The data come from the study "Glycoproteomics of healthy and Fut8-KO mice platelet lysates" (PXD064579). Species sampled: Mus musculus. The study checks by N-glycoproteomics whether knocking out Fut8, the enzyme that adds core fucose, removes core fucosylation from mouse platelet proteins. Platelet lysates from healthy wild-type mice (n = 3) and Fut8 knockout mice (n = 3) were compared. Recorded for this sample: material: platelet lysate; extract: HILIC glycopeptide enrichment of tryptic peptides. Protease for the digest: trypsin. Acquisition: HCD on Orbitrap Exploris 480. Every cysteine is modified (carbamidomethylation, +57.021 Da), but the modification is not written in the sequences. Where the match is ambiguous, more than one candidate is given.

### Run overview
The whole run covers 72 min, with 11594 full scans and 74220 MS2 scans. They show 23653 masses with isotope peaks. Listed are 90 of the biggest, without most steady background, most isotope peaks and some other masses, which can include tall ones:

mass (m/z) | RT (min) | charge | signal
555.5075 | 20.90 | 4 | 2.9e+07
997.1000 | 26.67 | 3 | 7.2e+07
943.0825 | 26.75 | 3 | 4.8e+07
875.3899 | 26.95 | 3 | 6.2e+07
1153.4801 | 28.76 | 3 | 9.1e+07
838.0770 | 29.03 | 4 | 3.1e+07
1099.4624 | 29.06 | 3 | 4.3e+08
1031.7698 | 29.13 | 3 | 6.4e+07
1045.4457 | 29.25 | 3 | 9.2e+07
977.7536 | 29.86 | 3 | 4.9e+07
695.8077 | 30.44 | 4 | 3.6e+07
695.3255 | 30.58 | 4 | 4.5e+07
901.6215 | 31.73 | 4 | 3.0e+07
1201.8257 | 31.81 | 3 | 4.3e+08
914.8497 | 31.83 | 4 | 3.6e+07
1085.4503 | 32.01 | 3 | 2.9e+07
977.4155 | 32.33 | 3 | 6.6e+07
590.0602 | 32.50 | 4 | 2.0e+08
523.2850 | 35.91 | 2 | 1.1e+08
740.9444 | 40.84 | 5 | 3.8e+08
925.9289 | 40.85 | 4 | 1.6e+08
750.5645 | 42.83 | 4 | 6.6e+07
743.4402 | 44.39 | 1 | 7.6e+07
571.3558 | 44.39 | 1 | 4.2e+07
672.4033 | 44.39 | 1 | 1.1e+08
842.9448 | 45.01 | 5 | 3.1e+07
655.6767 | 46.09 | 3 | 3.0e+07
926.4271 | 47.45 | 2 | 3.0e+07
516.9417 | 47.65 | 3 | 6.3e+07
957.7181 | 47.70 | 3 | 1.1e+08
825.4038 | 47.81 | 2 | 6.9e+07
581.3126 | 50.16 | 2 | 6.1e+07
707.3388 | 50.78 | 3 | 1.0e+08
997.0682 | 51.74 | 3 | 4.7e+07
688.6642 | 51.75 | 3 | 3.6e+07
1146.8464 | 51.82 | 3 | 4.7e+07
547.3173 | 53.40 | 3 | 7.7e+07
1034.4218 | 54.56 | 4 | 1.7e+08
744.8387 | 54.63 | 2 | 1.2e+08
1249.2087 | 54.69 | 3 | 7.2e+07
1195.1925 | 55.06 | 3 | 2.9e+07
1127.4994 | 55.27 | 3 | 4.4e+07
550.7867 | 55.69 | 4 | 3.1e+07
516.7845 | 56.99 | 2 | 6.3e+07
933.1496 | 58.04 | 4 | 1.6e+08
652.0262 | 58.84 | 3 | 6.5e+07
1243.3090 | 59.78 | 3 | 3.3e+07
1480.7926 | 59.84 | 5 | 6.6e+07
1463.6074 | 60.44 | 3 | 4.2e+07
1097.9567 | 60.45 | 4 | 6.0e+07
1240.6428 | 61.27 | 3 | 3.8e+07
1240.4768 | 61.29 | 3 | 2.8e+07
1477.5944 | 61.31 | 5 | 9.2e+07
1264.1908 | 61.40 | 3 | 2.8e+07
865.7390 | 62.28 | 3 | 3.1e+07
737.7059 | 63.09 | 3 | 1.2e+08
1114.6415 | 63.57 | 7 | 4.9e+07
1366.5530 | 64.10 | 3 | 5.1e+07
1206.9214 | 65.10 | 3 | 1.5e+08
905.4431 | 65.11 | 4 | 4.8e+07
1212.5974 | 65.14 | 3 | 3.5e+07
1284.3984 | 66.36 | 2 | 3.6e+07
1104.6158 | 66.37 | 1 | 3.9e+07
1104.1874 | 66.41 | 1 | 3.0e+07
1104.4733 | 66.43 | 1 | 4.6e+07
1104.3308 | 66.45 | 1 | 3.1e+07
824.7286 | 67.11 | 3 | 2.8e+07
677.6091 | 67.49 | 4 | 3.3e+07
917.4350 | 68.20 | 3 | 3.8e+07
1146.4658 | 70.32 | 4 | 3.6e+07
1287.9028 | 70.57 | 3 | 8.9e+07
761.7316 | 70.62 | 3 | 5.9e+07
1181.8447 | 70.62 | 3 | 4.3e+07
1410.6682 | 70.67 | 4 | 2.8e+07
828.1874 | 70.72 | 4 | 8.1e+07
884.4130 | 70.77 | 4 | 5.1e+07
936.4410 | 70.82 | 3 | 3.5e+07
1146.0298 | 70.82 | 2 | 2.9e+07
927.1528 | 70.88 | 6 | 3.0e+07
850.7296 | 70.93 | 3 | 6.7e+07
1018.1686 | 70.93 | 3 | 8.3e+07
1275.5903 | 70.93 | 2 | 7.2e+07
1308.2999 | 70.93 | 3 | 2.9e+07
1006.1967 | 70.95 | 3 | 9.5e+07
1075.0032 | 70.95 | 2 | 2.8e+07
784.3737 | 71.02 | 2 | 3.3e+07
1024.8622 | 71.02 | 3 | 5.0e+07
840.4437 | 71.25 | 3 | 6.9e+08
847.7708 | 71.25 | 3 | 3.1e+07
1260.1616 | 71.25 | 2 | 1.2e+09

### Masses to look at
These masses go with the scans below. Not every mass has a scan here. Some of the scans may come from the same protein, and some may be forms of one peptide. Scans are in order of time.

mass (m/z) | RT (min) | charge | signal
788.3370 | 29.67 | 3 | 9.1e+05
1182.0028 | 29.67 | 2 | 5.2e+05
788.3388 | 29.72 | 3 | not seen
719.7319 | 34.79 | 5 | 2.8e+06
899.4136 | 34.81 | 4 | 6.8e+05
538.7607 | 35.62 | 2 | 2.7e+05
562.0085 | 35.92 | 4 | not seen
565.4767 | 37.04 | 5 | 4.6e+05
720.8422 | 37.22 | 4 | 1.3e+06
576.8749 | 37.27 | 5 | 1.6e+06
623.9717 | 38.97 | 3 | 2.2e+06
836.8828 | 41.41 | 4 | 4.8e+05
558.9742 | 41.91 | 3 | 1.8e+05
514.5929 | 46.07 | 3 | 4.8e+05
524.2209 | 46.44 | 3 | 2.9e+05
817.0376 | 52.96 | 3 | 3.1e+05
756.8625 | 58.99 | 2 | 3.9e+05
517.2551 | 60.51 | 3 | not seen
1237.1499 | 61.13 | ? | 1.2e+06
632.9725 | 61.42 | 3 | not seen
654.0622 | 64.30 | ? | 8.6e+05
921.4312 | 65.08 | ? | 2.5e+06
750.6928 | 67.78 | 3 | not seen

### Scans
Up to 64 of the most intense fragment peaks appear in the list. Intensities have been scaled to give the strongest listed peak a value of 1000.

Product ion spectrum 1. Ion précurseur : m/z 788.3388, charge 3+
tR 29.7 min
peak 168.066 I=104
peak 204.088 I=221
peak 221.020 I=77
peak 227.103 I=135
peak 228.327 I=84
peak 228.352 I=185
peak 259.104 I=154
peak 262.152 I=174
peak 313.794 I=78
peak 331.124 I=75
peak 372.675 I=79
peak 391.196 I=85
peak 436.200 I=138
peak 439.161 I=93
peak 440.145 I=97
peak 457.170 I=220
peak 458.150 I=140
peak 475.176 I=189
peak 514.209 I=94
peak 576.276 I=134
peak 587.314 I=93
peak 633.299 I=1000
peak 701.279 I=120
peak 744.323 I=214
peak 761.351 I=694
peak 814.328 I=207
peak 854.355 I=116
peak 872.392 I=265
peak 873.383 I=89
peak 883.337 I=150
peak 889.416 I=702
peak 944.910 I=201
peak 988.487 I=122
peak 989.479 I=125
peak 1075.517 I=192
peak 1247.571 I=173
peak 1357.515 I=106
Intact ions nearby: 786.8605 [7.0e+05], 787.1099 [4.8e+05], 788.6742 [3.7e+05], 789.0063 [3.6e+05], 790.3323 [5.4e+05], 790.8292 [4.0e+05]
Proposed peptides:
#1 SGNSEPESAEGAGDSVQQGGQESR [high, 99%]
Source protein: Solute carrier family 35 member D3 (Slc35d3, Q8BGF8)
Annotated peaks: int EP (227.103) | b3 (259.104) | y2 (262.152) | int NSE (331.124) | y3 (391.196) | b5-H2O (457.170) | b5-NH3 (458.150) | b5 (475.176) | y5 (576.276) | y6 (633.299) | b7 (701.279) | y7-NH3 (744.323) | y7 (761.351) | y8-NH3 (872.392) | y8 (889.416) | y19++ (944.910) | y9 (988.487) | y10 (1075.517) | y12 (1247.571) | b15-H2O (1357.515)

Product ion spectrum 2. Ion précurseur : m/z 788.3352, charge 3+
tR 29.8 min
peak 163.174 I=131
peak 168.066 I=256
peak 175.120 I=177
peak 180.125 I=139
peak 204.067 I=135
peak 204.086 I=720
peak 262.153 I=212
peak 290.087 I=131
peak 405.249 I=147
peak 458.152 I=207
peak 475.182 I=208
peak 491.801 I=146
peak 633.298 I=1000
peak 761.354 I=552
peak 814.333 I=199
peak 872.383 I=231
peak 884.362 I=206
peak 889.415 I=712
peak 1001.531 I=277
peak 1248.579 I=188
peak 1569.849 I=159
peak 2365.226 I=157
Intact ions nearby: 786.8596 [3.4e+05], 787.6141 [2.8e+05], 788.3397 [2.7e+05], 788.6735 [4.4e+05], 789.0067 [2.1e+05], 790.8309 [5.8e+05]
Same precursor as scan 1 and at about the same time. Shared peaks include scan 1's b5, y2, y6, y7 and y8.
Proposed peptides:
#1 SGNSEPESAEGAGDSVQQGGQESR [fairly high, 90%]
Source protein: Solute carrier family 35 member D3 (Slc35d3, Q8BGF8)
Annotated peaks: y1 (175.120) | y2 (262.153) | b5-NH3 (458.152) | b5 (475.182) | y6 (633.298) | y7 (761.354) | y8-NH3 (872.383) | y8 (889.415)

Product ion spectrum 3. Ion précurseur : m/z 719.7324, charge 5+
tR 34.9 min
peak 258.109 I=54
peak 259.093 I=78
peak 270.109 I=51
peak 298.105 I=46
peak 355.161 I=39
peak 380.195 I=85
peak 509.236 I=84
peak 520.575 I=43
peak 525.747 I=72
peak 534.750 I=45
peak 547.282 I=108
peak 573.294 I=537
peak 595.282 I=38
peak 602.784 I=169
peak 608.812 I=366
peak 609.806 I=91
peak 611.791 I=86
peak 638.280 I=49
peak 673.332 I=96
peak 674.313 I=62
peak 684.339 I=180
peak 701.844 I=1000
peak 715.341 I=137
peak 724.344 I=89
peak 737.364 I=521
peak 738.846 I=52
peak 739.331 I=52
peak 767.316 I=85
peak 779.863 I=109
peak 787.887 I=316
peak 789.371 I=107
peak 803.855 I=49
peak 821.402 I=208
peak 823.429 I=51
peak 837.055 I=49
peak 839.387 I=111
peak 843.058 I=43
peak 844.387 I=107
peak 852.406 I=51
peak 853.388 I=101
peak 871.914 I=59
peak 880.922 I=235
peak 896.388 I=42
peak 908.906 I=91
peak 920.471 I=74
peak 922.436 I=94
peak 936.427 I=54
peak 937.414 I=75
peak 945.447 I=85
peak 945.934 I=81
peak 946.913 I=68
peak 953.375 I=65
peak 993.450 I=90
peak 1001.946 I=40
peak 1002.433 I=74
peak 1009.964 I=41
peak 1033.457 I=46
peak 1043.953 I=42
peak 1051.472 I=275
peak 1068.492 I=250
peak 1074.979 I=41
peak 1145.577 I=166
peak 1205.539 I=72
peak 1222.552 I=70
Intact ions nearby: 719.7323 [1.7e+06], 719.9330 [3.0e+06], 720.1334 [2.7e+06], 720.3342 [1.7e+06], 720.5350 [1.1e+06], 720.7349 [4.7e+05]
Proposed peptides:
#1 QTPERPTEEPGPQEEEGETAGEAPQVHHAATER [high, 99%]
Source protein: Spectrin beta chain, erythrocytic (Sptb, P15508)
Annotated peaks: int QE (258.109) | int EE (259.093) | int PQE (355.161) | int PGPQ (380.195) | int PGPQE (509.236) | b9-H2O++ (525.747) | b9++ (534.750) | y5 (547.282) | y10++ (573.294) | b5-NH3 (595.282) | b11-H2O++ (602.784) | y11++ (608.812) | b11++ (611.791) | int PGPQEE (638.280) | y12++ (673.332) | y6 (684.339) | y13++ (701.844) | b13-H2O++ (715.341) | b13++ (724.344) | y14++ (737.364) | b14-H2O++ (779.863) | y15++ (787.887) | y7 (821.402) | y24+++ (843.058) | b15-H2O++ (844.387) | y16++ (852.406) | b15++ (853.388) | y17-H2O++ (871.914) | y17++ (880.922) | b16-H2O++ (908.906) | y8 (920.471) | b8-NH3 (922.436) | y18-H2O++ (936.427) | b17-H2O++ (937.414) | y18++ (945.447) | b18-H2O++ (1001.946) | b18-NH3++ (1002.433) | y19++ (1009.964) | b9-NH3 (1051.472) | b9 (1068.492) | y10 (1145.577) | b11-NH3 (1205.539)

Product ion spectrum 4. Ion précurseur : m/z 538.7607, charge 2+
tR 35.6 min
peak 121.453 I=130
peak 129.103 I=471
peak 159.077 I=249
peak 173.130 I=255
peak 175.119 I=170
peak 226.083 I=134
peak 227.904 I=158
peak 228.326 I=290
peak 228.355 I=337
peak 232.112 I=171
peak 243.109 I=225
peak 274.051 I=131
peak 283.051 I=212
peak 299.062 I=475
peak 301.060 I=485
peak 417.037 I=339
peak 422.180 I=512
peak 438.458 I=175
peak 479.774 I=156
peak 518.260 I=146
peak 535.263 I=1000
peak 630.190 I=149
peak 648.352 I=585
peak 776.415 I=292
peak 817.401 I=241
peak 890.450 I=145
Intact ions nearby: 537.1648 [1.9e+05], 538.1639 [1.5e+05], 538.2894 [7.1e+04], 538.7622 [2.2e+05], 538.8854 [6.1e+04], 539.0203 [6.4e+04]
Proposed peptides:
#1 GENQILSCR [high, 99%]
Source protein: Urea transporter 1 (Slc14a1, Q8VHL0)
Annotated peaks: a2 (159.077) | y1 (175.119) | y3 (422.180) | y4 (535.263) | y5 (648.352) | y6 (776.415) | y7 (890.450)

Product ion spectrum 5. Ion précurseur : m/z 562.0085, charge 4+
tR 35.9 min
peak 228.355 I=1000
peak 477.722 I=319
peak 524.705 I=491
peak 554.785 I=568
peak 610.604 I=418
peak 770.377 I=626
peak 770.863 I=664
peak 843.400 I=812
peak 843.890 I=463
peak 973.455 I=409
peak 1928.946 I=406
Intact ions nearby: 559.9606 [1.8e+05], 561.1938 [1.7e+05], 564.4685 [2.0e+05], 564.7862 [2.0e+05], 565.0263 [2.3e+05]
Proposed peptides:
#1 NGQVCFSTQDHKPCNPVEK [fairly high, 90%]
Source protein: Protein phosphatase 1B (Ppm1b, Q99NF7)
Annotated peaks: y9++ (554.785) | y13++ (770.377) | y7 (843.400) | y14++ (843.890) | y16++ (973.455)

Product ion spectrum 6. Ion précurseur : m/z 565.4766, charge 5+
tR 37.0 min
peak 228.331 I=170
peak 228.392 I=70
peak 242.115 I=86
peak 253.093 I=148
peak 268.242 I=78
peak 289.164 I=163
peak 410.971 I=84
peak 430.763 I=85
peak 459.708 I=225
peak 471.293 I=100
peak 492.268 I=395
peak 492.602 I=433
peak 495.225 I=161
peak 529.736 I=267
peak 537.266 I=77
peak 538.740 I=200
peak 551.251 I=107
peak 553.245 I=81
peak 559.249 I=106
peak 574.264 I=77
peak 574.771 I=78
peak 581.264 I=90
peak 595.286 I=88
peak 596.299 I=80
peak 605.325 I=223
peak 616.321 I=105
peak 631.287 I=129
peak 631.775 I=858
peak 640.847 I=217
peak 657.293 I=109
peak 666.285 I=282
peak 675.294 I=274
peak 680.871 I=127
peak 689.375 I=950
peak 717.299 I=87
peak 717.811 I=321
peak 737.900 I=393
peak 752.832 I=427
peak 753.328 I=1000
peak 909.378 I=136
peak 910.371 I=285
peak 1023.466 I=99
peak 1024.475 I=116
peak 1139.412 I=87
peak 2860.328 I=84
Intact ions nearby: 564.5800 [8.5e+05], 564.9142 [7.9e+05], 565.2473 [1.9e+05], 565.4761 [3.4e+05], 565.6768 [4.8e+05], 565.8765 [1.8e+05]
Proposed peptides:
#1 HDAGGIHTEASADSPPAFSDKKDQITK [fairly high, 90%]
Source protein: Tyrosine-protein phosphatase non-receptor type 12 (Ptpn12, P35831)
Annotated peaks: b2 (253.093) | y7++ (430.763) | b9++ (459.708) | y4-H2O (471.293) | y13+++ (492.268) | y13+++ isotope (492.602) | b10++ (495.225) | b11-H2O++ (529.736) | b11++ (538.740) | b6 (551.251) | b12++ (574.264) | b12++ isotope (574.771) | y10++ (605.325) | b13++ (631.775) | y11++ (640.847) | b14-H2O++ (666.285) | b14++ (675.294) | y12++ (689.375) | y13++ (737.900)

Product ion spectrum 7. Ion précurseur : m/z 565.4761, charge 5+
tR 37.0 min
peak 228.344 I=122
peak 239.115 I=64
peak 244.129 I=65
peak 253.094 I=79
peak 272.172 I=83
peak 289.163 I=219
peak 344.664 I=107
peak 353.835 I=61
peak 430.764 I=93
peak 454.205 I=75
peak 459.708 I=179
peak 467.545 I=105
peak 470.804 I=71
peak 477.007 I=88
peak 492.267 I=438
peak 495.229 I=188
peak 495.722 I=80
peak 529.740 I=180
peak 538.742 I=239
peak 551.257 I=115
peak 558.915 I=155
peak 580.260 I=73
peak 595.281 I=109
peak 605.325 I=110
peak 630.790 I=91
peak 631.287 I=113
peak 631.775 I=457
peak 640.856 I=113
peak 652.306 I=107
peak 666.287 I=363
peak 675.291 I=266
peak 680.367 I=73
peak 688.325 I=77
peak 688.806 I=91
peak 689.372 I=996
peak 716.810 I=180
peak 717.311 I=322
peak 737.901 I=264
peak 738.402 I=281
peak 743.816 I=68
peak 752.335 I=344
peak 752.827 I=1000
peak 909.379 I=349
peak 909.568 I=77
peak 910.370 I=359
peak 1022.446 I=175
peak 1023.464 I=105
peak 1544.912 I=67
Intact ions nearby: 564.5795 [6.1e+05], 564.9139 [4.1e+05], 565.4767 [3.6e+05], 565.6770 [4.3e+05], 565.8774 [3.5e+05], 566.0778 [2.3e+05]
Same precursor as scan 6 and at about the same time. Recurring here: that scan's b13++, b14++, y7++, y10++, y11++, y12++, y13++ and y13+++.
Proposed peptides:
#1 HDAGGIHTEASADSPPAFSDKKDQITK [fairly high, 90%]
Source protein: Tyrosine-protein phosphatase non-receptor type 12 (Ptpn12, P35831)
Annotated peaks: int HT (239.115) | int DK (244.129) | b2 (253.094) | b7++ (344.664) | y7++ (430.764) | b9++ (459.708) | y13+++ (492.267) | b10++ (495.229) | b11-H2O++ (529.740) | b11++ (538.742) | b6 (551.257) | y10++ (605.325) | b13++ (631.775) | y11++ (640.856) | b14-H2O++ (666.287) | b14++ (675.291) | y12-H2O++ (680.367) | b7 (688.325) | y12++ (689.372) | y13++ (737.901) | y13++ isotope (738.402)

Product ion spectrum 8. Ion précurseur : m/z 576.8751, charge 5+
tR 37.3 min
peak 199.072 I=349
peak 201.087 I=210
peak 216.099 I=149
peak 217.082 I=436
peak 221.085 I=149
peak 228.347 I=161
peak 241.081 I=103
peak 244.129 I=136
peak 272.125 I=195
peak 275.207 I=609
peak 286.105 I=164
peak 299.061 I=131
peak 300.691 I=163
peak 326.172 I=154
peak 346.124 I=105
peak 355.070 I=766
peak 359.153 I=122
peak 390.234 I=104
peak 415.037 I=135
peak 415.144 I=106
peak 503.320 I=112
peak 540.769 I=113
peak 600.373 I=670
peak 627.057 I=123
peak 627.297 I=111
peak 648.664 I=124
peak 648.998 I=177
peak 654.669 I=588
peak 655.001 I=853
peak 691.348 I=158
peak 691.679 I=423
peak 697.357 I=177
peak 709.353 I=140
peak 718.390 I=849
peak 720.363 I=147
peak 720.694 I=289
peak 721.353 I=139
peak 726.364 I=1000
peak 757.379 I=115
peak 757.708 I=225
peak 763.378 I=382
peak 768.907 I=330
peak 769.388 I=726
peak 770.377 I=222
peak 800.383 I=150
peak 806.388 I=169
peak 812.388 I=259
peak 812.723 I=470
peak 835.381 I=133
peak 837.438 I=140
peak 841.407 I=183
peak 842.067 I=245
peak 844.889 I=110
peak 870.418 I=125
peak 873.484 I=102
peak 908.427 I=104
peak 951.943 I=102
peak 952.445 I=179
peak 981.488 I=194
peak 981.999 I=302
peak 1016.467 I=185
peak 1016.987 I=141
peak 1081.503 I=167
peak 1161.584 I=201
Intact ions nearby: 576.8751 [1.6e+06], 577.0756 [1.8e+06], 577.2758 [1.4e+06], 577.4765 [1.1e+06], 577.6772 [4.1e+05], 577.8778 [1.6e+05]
Proposed peptides:
#1 AAESSEESQSNSHTPPRPDCLPLDKK [high, 99%]
Source protein: Tyrosine-protein phosphatase non-receptor type 12 (Ptpn12, P35831)
Annotated peaks: int ES-H2O (199.072) | int AE (201.087) | int SQ (216.099) | int ES (217.082) | a3 (244.129) | b3 (272.125) | y2 (275.207) | y5++ (300.691) | int PLD (326.172) | int SEE (346.124) | b4 (359.153) | y3 (390.234) | y4 (503.320) | y5 (600.373) | y17+++ (654.669) | y17+++ isotope (655.001) | y18+++ (697.357) | y12++ (718.390) | y19+++ (726.364) | y13++ (768.907) | y20+++ (769.388) | y21+++ (812.388) | y21+++ isotope (812.723) | y14++ (837.438) | y22+++ (841.407) | y23+++ (870.418) | y7 (873.484) | y17++ (981.488)

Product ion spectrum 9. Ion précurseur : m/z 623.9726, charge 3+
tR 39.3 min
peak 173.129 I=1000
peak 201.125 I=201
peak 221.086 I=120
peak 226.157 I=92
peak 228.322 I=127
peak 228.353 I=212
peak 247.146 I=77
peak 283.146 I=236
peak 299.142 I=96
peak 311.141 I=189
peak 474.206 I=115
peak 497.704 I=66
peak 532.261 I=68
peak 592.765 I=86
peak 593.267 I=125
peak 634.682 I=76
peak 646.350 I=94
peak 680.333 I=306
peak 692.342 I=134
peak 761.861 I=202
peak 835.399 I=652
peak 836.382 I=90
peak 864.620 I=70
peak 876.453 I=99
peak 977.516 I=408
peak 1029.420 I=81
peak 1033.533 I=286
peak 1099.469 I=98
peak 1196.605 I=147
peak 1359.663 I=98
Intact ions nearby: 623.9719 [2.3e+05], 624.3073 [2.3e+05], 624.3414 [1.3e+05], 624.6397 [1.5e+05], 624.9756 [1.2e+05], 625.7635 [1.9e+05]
Proposed peptides:
#1 TVFYYYGSDKDKQQK [fairly high, 90%]
Source protein: Src kinase-associated phosphoprotein 2 (Skap2, Q3UND0)
Annotated peaks: a2 (173.129) | b2 (201.125) | int VF (247.146) | int FY-CO (283.146) | int FY (311.141) | int FYY (474.206) | y5 (646.350) | y11++ (680.333) | y12++ (761.861) | y13++ (835.399) | y9 (1033.533) | y10 (1196.605) | y11 (1359.663)

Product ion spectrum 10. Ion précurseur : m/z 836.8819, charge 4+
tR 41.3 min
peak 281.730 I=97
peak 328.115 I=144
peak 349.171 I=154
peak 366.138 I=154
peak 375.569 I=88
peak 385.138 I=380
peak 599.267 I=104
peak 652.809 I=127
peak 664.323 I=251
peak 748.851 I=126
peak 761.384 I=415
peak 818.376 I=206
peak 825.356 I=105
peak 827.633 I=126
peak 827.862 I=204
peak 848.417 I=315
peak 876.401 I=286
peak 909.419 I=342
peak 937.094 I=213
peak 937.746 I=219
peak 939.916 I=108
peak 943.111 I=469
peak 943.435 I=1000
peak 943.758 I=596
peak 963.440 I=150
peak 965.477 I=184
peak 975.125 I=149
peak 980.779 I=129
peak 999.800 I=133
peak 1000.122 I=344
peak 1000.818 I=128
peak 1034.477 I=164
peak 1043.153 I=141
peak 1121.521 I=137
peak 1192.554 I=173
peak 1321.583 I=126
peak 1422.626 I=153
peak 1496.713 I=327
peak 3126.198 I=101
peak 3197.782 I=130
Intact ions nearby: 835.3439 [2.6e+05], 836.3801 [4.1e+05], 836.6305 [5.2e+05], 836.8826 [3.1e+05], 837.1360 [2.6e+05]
Proposed peptides:
#1 ESEGLTTSGNEKHDAGGIHTEASADSPPAFSDK as its M+2 isotope [fairly high, 85%]
#2 anything else [very low, 15%]
Source protein: Tyrosine-protein phosphatase non-receptor type 12 (Ptpn12, P35831)
Annotated peaks: b3-H2O (328.115) | y3 (349.171) | b4-H2O (385.138) | b6-H2O (599.267) | y6 (664.323) | y7 (761.384) | y8 (848.417) | y27+++ (909.419) | y28+++ (943.111) | y9 (963.440) | y29+++ (980.779) | y30+++ (999.800) | y10 (1034.477) | y11 (1121.521) | y12 (1192.554) | y13 (1321.583) | y14 (1422.626)

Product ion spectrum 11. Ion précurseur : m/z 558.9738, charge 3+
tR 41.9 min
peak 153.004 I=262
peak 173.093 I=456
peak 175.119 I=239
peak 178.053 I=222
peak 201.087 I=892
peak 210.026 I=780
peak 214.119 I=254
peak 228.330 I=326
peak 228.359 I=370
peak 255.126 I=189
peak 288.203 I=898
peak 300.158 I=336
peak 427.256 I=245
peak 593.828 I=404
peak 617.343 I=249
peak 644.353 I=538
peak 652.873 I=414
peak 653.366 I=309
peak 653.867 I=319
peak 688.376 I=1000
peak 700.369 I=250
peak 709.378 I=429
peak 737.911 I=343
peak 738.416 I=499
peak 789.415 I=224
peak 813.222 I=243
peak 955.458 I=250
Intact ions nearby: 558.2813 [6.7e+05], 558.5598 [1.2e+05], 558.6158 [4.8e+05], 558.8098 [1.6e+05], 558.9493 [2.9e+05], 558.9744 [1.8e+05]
Proposed peptides:
#1 AEVAAAAAHRLNPDLR [fairly high, 90%]
Source protein: Ubiquitin-like modifier-activating enzyme 7 (Uba7, Q9DBK7)
Annotated peaks: a2 (173.093) | y1 (175.119) | b2 (201.087) | int AAA (214.119) | y2 (288.203) | b3 (300.158) | y11++ (617.343) | y12-NH3++ (644.353) | y12++ (652.873) | y13++ (688.376) | y14++ (737.911) | y14++ isotope (738.416)

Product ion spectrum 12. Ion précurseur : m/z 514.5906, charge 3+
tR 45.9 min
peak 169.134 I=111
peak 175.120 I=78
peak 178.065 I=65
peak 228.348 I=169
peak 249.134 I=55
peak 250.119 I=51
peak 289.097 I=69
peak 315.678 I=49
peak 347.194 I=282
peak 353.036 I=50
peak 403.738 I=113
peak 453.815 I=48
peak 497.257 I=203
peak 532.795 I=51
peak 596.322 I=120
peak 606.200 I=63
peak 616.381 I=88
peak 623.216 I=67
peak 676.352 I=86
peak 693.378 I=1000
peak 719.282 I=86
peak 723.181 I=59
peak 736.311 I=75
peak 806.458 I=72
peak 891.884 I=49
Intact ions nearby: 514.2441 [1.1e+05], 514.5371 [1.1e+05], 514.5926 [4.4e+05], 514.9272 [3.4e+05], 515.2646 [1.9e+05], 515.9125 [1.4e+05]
Proposed peptides:
#1 CQNYGILPVNHAR [high, 99%]
Source protein: Ubiquitin-like modifier-activating enzyme 7 (Uba7, Q9DBK7)
Annotated peaks: y1 (175.120) | y4++ (249.134) | b2 (289.097) | y6++ (347.194) | y7++ (403.738) | y4 (497.257) | y5 (596.322) | b5-NH3 (606.200) | b5 (623.216) | y6-NH3 (676.352) | y6 (693.378) | b6-NH3 (719.282) | b6 (736.311) | y7 (806.458)

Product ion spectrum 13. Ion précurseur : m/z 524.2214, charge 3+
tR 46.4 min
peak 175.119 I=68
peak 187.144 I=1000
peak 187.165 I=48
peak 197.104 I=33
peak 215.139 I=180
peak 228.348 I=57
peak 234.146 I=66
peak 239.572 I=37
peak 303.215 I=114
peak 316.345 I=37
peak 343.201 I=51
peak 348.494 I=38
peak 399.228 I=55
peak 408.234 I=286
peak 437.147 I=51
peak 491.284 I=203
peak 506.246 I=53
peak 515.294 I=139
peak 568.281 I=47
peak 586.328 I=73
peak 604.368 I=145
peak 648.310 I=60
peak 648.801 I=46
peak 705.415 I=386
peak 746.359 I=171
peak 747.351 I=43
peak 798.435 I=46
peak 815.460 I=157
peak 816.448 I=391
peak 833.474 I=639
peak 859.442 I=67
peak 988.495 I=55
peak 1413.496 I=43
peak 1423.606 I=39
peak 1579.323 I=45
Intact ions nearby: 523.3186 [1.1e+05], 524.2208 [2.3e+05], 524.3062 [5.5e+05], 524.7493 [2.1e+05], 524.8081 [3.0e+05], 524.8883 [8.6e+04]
Proposed peptides:
#1 DCCFEICAPDKR [high, 99%]
Source protein: Src kinase-associated phosphoprotein 2 (Skap2, Q3UND0)
Annotated peaks: y1 (175.119) | y2 (303.215) | y4 (515.294) | y9++ (568.281) | y5 (586.328) | y10++ (648.310) | y6 (746.359) | y7 (859.442) | y8 (988.495)
Probable co-eluting peptide: TIQTLGSLSK/2 at m/z 524.31, with b2 (215.139) | y2 (234.146) | y5 (491.284) | y6 (604.368) | y7 (705.415) | y8 (833.474)

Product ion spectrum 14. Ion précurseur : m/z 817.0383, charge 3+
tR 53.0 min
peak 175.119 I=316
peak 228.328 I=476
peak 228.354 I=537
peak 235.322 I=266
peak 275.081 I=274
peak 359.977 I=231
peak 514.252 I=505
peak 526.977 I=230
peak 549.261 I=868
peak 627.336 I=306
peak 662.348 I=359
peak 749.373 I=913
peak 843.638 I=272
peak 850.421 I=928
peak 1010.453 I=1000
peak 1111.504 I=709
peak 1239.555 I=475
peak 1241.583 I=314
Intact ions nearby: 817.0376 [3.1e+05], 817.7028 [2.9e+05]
Proposed peptides:
#1 LSTETINCYQQTCTSLSATDR [fairly high, 90%]
Source protein: Ubiquitin-like modifier-activating enzyme 7 (Uba7, Q9DBK7)
Annotated peaks: y1 (175.119) | int NC (275.081) | b5-H2O (514.252) | y5 (549.261) | b6-H2O (627.336) | y6 (662.348) | y7 (749.373) | y8 (850.421) | y9 (1010.453) | y10 (1111.504) | y11 (1239.555)

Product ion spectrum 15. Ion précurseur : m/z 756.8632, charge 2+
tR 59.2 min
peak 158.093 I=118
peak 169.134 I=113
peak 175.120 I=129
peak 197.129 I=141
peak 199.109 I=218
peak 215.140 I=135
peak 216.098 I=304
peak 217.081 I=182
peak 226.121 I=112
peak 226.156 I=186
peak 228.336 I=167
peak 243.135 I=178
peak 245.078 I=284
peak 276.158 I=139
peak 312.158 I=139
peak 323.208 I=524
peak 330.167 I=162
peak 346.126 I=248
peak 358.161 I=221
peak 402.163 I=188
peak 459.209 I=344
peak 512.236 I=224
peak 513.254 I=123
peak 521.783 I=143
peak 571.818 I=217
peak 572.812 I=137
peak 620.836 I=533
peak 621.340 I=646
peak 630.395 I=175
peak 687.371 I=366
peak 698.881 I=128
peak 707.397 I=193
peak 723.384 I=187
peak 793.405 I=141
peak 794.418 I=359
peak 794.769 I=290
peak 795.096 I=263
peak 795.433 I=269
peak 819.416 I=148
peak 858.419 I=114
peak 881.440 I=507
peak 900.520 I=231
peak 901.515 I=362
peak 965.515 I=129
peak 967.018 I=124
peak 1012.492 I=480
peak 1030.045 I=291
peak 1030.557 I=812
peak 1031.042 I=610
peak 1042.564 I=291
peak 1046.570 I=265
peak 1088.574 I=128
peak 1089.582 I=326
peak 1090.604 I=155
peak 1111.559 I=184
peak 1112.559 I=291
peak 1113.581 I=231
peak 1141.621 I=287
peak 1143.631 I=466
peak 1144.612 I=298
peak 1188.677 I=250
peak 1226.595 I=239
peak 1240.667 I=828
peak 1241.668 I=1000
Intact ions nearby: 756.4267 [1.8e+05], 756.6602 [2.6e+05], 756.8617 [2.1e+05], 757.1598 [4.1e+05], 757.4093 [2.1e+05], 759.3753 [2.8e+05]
Proposed peptides:
#1 TNADVMSALSQGYR [fairly high, 90%]
Source protein: Tyrosine-protein kinase Lyn (Lyn, P25911)
Annotated peaks: y1-NH3 (158.093) | y1 (175.120) | b2 (216.098) | b4 (402.163) | y6 (723.384) | y7 (794.418) | y9 (1012.492) | y10 (1111.559) | y11 (1226.595)
Probable co-eluting peptide: LTDELAPPKPPLPEGEVPPPRPPPPEEK/4 at m/z 756.66, with b2 (215.140) | y2 (276.158) | b3 (330.167) | b4 (459.209) | y9 (1046.570) | y11 (1240.667)

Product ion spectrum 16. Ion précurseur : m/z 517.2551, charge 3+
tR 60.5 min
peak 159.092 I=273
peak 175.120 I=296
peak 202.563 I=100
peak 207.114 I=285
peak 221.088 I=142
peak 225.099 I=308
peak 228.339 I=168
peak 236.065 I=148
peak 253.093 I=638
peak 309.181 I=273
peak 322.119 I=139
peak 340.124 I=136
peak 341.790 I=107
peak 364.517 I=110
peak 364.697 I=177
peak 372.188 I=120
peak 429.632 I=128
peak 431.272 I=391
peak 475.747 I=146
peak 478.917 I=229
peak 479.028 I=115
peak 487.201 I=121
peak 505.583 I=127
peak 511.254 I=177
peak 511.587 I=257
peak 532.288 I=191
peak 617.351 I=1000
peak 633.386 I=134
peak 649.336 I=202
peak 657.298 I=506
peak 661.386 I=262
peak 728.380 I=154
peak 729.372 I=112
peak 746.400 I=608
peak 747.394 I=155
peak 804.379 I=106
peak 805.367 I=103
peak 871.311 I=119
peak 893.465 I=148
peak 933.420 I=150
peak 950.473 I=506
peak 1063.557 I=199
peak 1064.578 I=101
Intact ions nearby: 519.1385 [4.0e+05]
Proposed peptides:
#1 DHSFLGFEWQKR [high, 99%]
Source protein: Src kinase-associated phosphoprotein 2 (Skap2, Q3UND0)
Annotated peaks: imm W (159.092) | y1 (175.120) | a2 (225.099) | b2 (253.093) | y4++ (309.181) | b3-H2O (322.119) | b3 (340.124) | y5-H2O++ (364.697) | y3 (431.272) | y7++ (475.747) | y11+++ (478.917) | b4 (487.201) | prec-H2O+++ (511.254) | prec-NH3+++ (511.587) | y8++ (532.288) | y4 (617.351) | y10++ (649.336) | b6 (657.298) | y5-H2O (728.380) | y5-NH3 (729.372) | y5 (746.400) | b7 (804.379) | y6 (893.465) | b8 (933.420) | y7 (950.473) | y8 (1063.557)

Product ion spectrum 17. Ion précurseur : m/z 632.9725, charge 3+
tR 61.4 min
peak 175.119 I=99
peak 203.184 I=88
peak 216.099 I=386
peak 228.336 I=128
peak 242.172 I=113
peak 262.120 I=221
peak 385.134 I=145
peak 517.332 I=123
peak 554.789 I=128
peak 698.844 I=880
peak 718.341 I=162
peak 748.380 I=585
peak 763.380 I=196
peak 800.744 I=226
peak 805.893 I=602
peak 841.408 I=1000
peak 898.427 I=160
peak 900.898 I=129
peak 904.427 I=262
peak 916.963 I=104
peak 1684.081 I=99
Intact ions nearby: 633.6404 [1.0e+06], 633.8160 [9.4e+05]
Proposed peptides:
#1 TNADVMSALSQGYRMPR [fairly high, 90%]
Source protein: Tyrosine-protein kinase Lyn (Lyn, P25911)
Annotated peaks: y1 (175.119) | b2 (216.099) | b4-NH3 (385.134) | y12++ (698.844) | y13++ (748.380) | y14++ (805.893) | y15++ (841.408) | y16++ (898.427)

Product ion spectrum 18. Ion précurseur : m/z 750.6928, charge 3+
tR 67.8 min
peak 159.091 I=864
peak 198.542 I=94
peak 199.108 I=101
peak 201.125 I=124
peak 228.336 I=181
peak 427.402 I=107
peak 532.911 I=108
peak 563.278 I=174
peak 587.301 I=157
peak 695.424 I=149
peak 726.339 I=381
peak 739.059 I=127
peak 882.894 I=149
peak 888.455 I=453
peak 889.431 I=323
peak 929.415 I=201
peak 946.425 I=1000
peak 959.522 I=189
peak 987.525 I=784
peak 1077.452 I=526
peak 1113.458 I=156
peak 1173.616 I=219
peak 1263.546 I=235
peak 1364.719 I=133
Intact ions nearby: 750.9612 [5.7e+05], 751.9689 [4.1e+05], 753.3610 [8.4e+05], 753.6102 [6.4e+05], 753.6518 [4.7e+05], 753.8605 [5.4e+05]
Proposed peptides:
#1 KLGAGQFGEVWMGYYNNSTK [fairly high, 90%]
Source protein: Tyrosine-protein kinase Lyn (Lyn, P25911)
Annotated peaks: imm W (159.091) | y5 (563.278) | b11++ (587.301) | y6 (726.339) | b9 (888.455) | y8 (946.425) | b10 (987.525) | y10 (1263.546)

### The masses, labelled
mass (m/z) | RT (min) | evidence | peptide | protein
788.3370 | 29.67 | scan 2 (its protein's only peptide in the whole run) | SGNSEPESAEGAGDSVQQGGQESR | Slc35d3 (rests on one peptide)
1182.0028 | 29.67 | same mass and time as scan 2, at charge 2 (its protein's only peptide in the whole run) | SGNSEPESAEGAGDSVQQGGQESR | Slc35d3 (rests on one peptide)
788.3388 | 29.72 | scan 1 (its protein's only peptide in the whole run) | SGNSEPESAEGAGDSVQQGGQESR | Slc35d3 (rests on one peptide)
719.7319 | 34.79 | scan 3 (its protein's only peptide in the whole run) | QTPERPTEEPGPQEEEGETAGEAPQVHHAATER | Sptb (rests on one peptide)
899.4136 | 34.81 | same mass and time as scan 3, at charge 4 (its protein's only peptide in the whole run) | QTPERPTEEPGPQEEEGETAGEAPQVHHAATER | Sptb (rests on one peptide)
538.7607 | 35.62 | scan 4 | GENQILSCR | Slc14a1
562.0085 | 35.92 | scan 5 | NGQVCFSTQDHKPCNPVEK | Ppm1b
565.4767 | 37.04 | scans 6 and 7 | HDAGGIHTEASADSPPAFSDKKDQITK | Ptpn12
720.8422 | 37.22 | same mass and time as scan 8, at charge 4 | AAESSEESQSNSHTPPRPDCLPLDKK | Ptpn12
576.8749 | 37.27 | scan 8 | AAESSEESQSNSHTPPRPDCLPLDKK | Ptpn12
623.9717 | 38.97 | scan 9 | TVFYYYGSDKDKQQK | Skap2
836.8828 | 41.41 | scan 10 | ESEGLTTSGNEKHDAGGIHTEASADSPPAFSDK as its M+2 isotope | Ptpn12
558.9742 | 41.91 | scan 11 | AEVAAAAAHRLNPDLR | Uba7
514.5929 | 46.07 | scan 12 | CQNYGILPVNHAR | Uba7
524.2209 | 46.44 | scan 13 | DCCFEICAPDKR | Skap2
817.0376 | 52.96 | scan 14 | LSTETINCYQQTCTSLSATDR | Uba7
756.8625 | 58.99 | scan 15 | TNADVMSALSQGYR | Lyn
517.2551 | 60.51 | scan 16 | DHSFLGFEWQKR | Skap2
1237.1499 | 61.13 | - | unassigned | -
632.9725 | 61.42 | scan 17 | TNADVMSALSQGYRMPR | Lyn
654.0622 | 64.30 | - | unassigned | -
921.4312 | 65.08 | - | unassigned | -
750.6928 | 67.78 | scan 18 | KLGAGQFGEVWMGYYNNSTK | Lyn

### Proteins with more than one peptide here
- Scans 6, 7, 8 and 10: 3 peptides of Tyrosine-protein phosphatase non-receptor type 12 (Ptpn12, P35831). These scans cover residues 506-531 and 709-747 of its 775 residues.
- Scans 9, 13 and 16: 3 peptides of Src kinase-associated phosphoprotein 2 (Skap2, Q3UND0). These scans cover residues 129-140, 147-161 and 184-195 of its 358 residues.
- Scans 11, 12 and 14: 3 peptides of Ubiquitin-like modifier-activating enzyme 7 (Uba7, Q9DBK7). These scans cover residues 480-495, 612-632 and 794-806 of its 977 residues.
- Scans 15, 17 and 18: 3 peptides of Tyrosine-protein kinase Lyn (Lyn, P25911). These scans cover residues 252-271 and 448-464 of its 512 residues.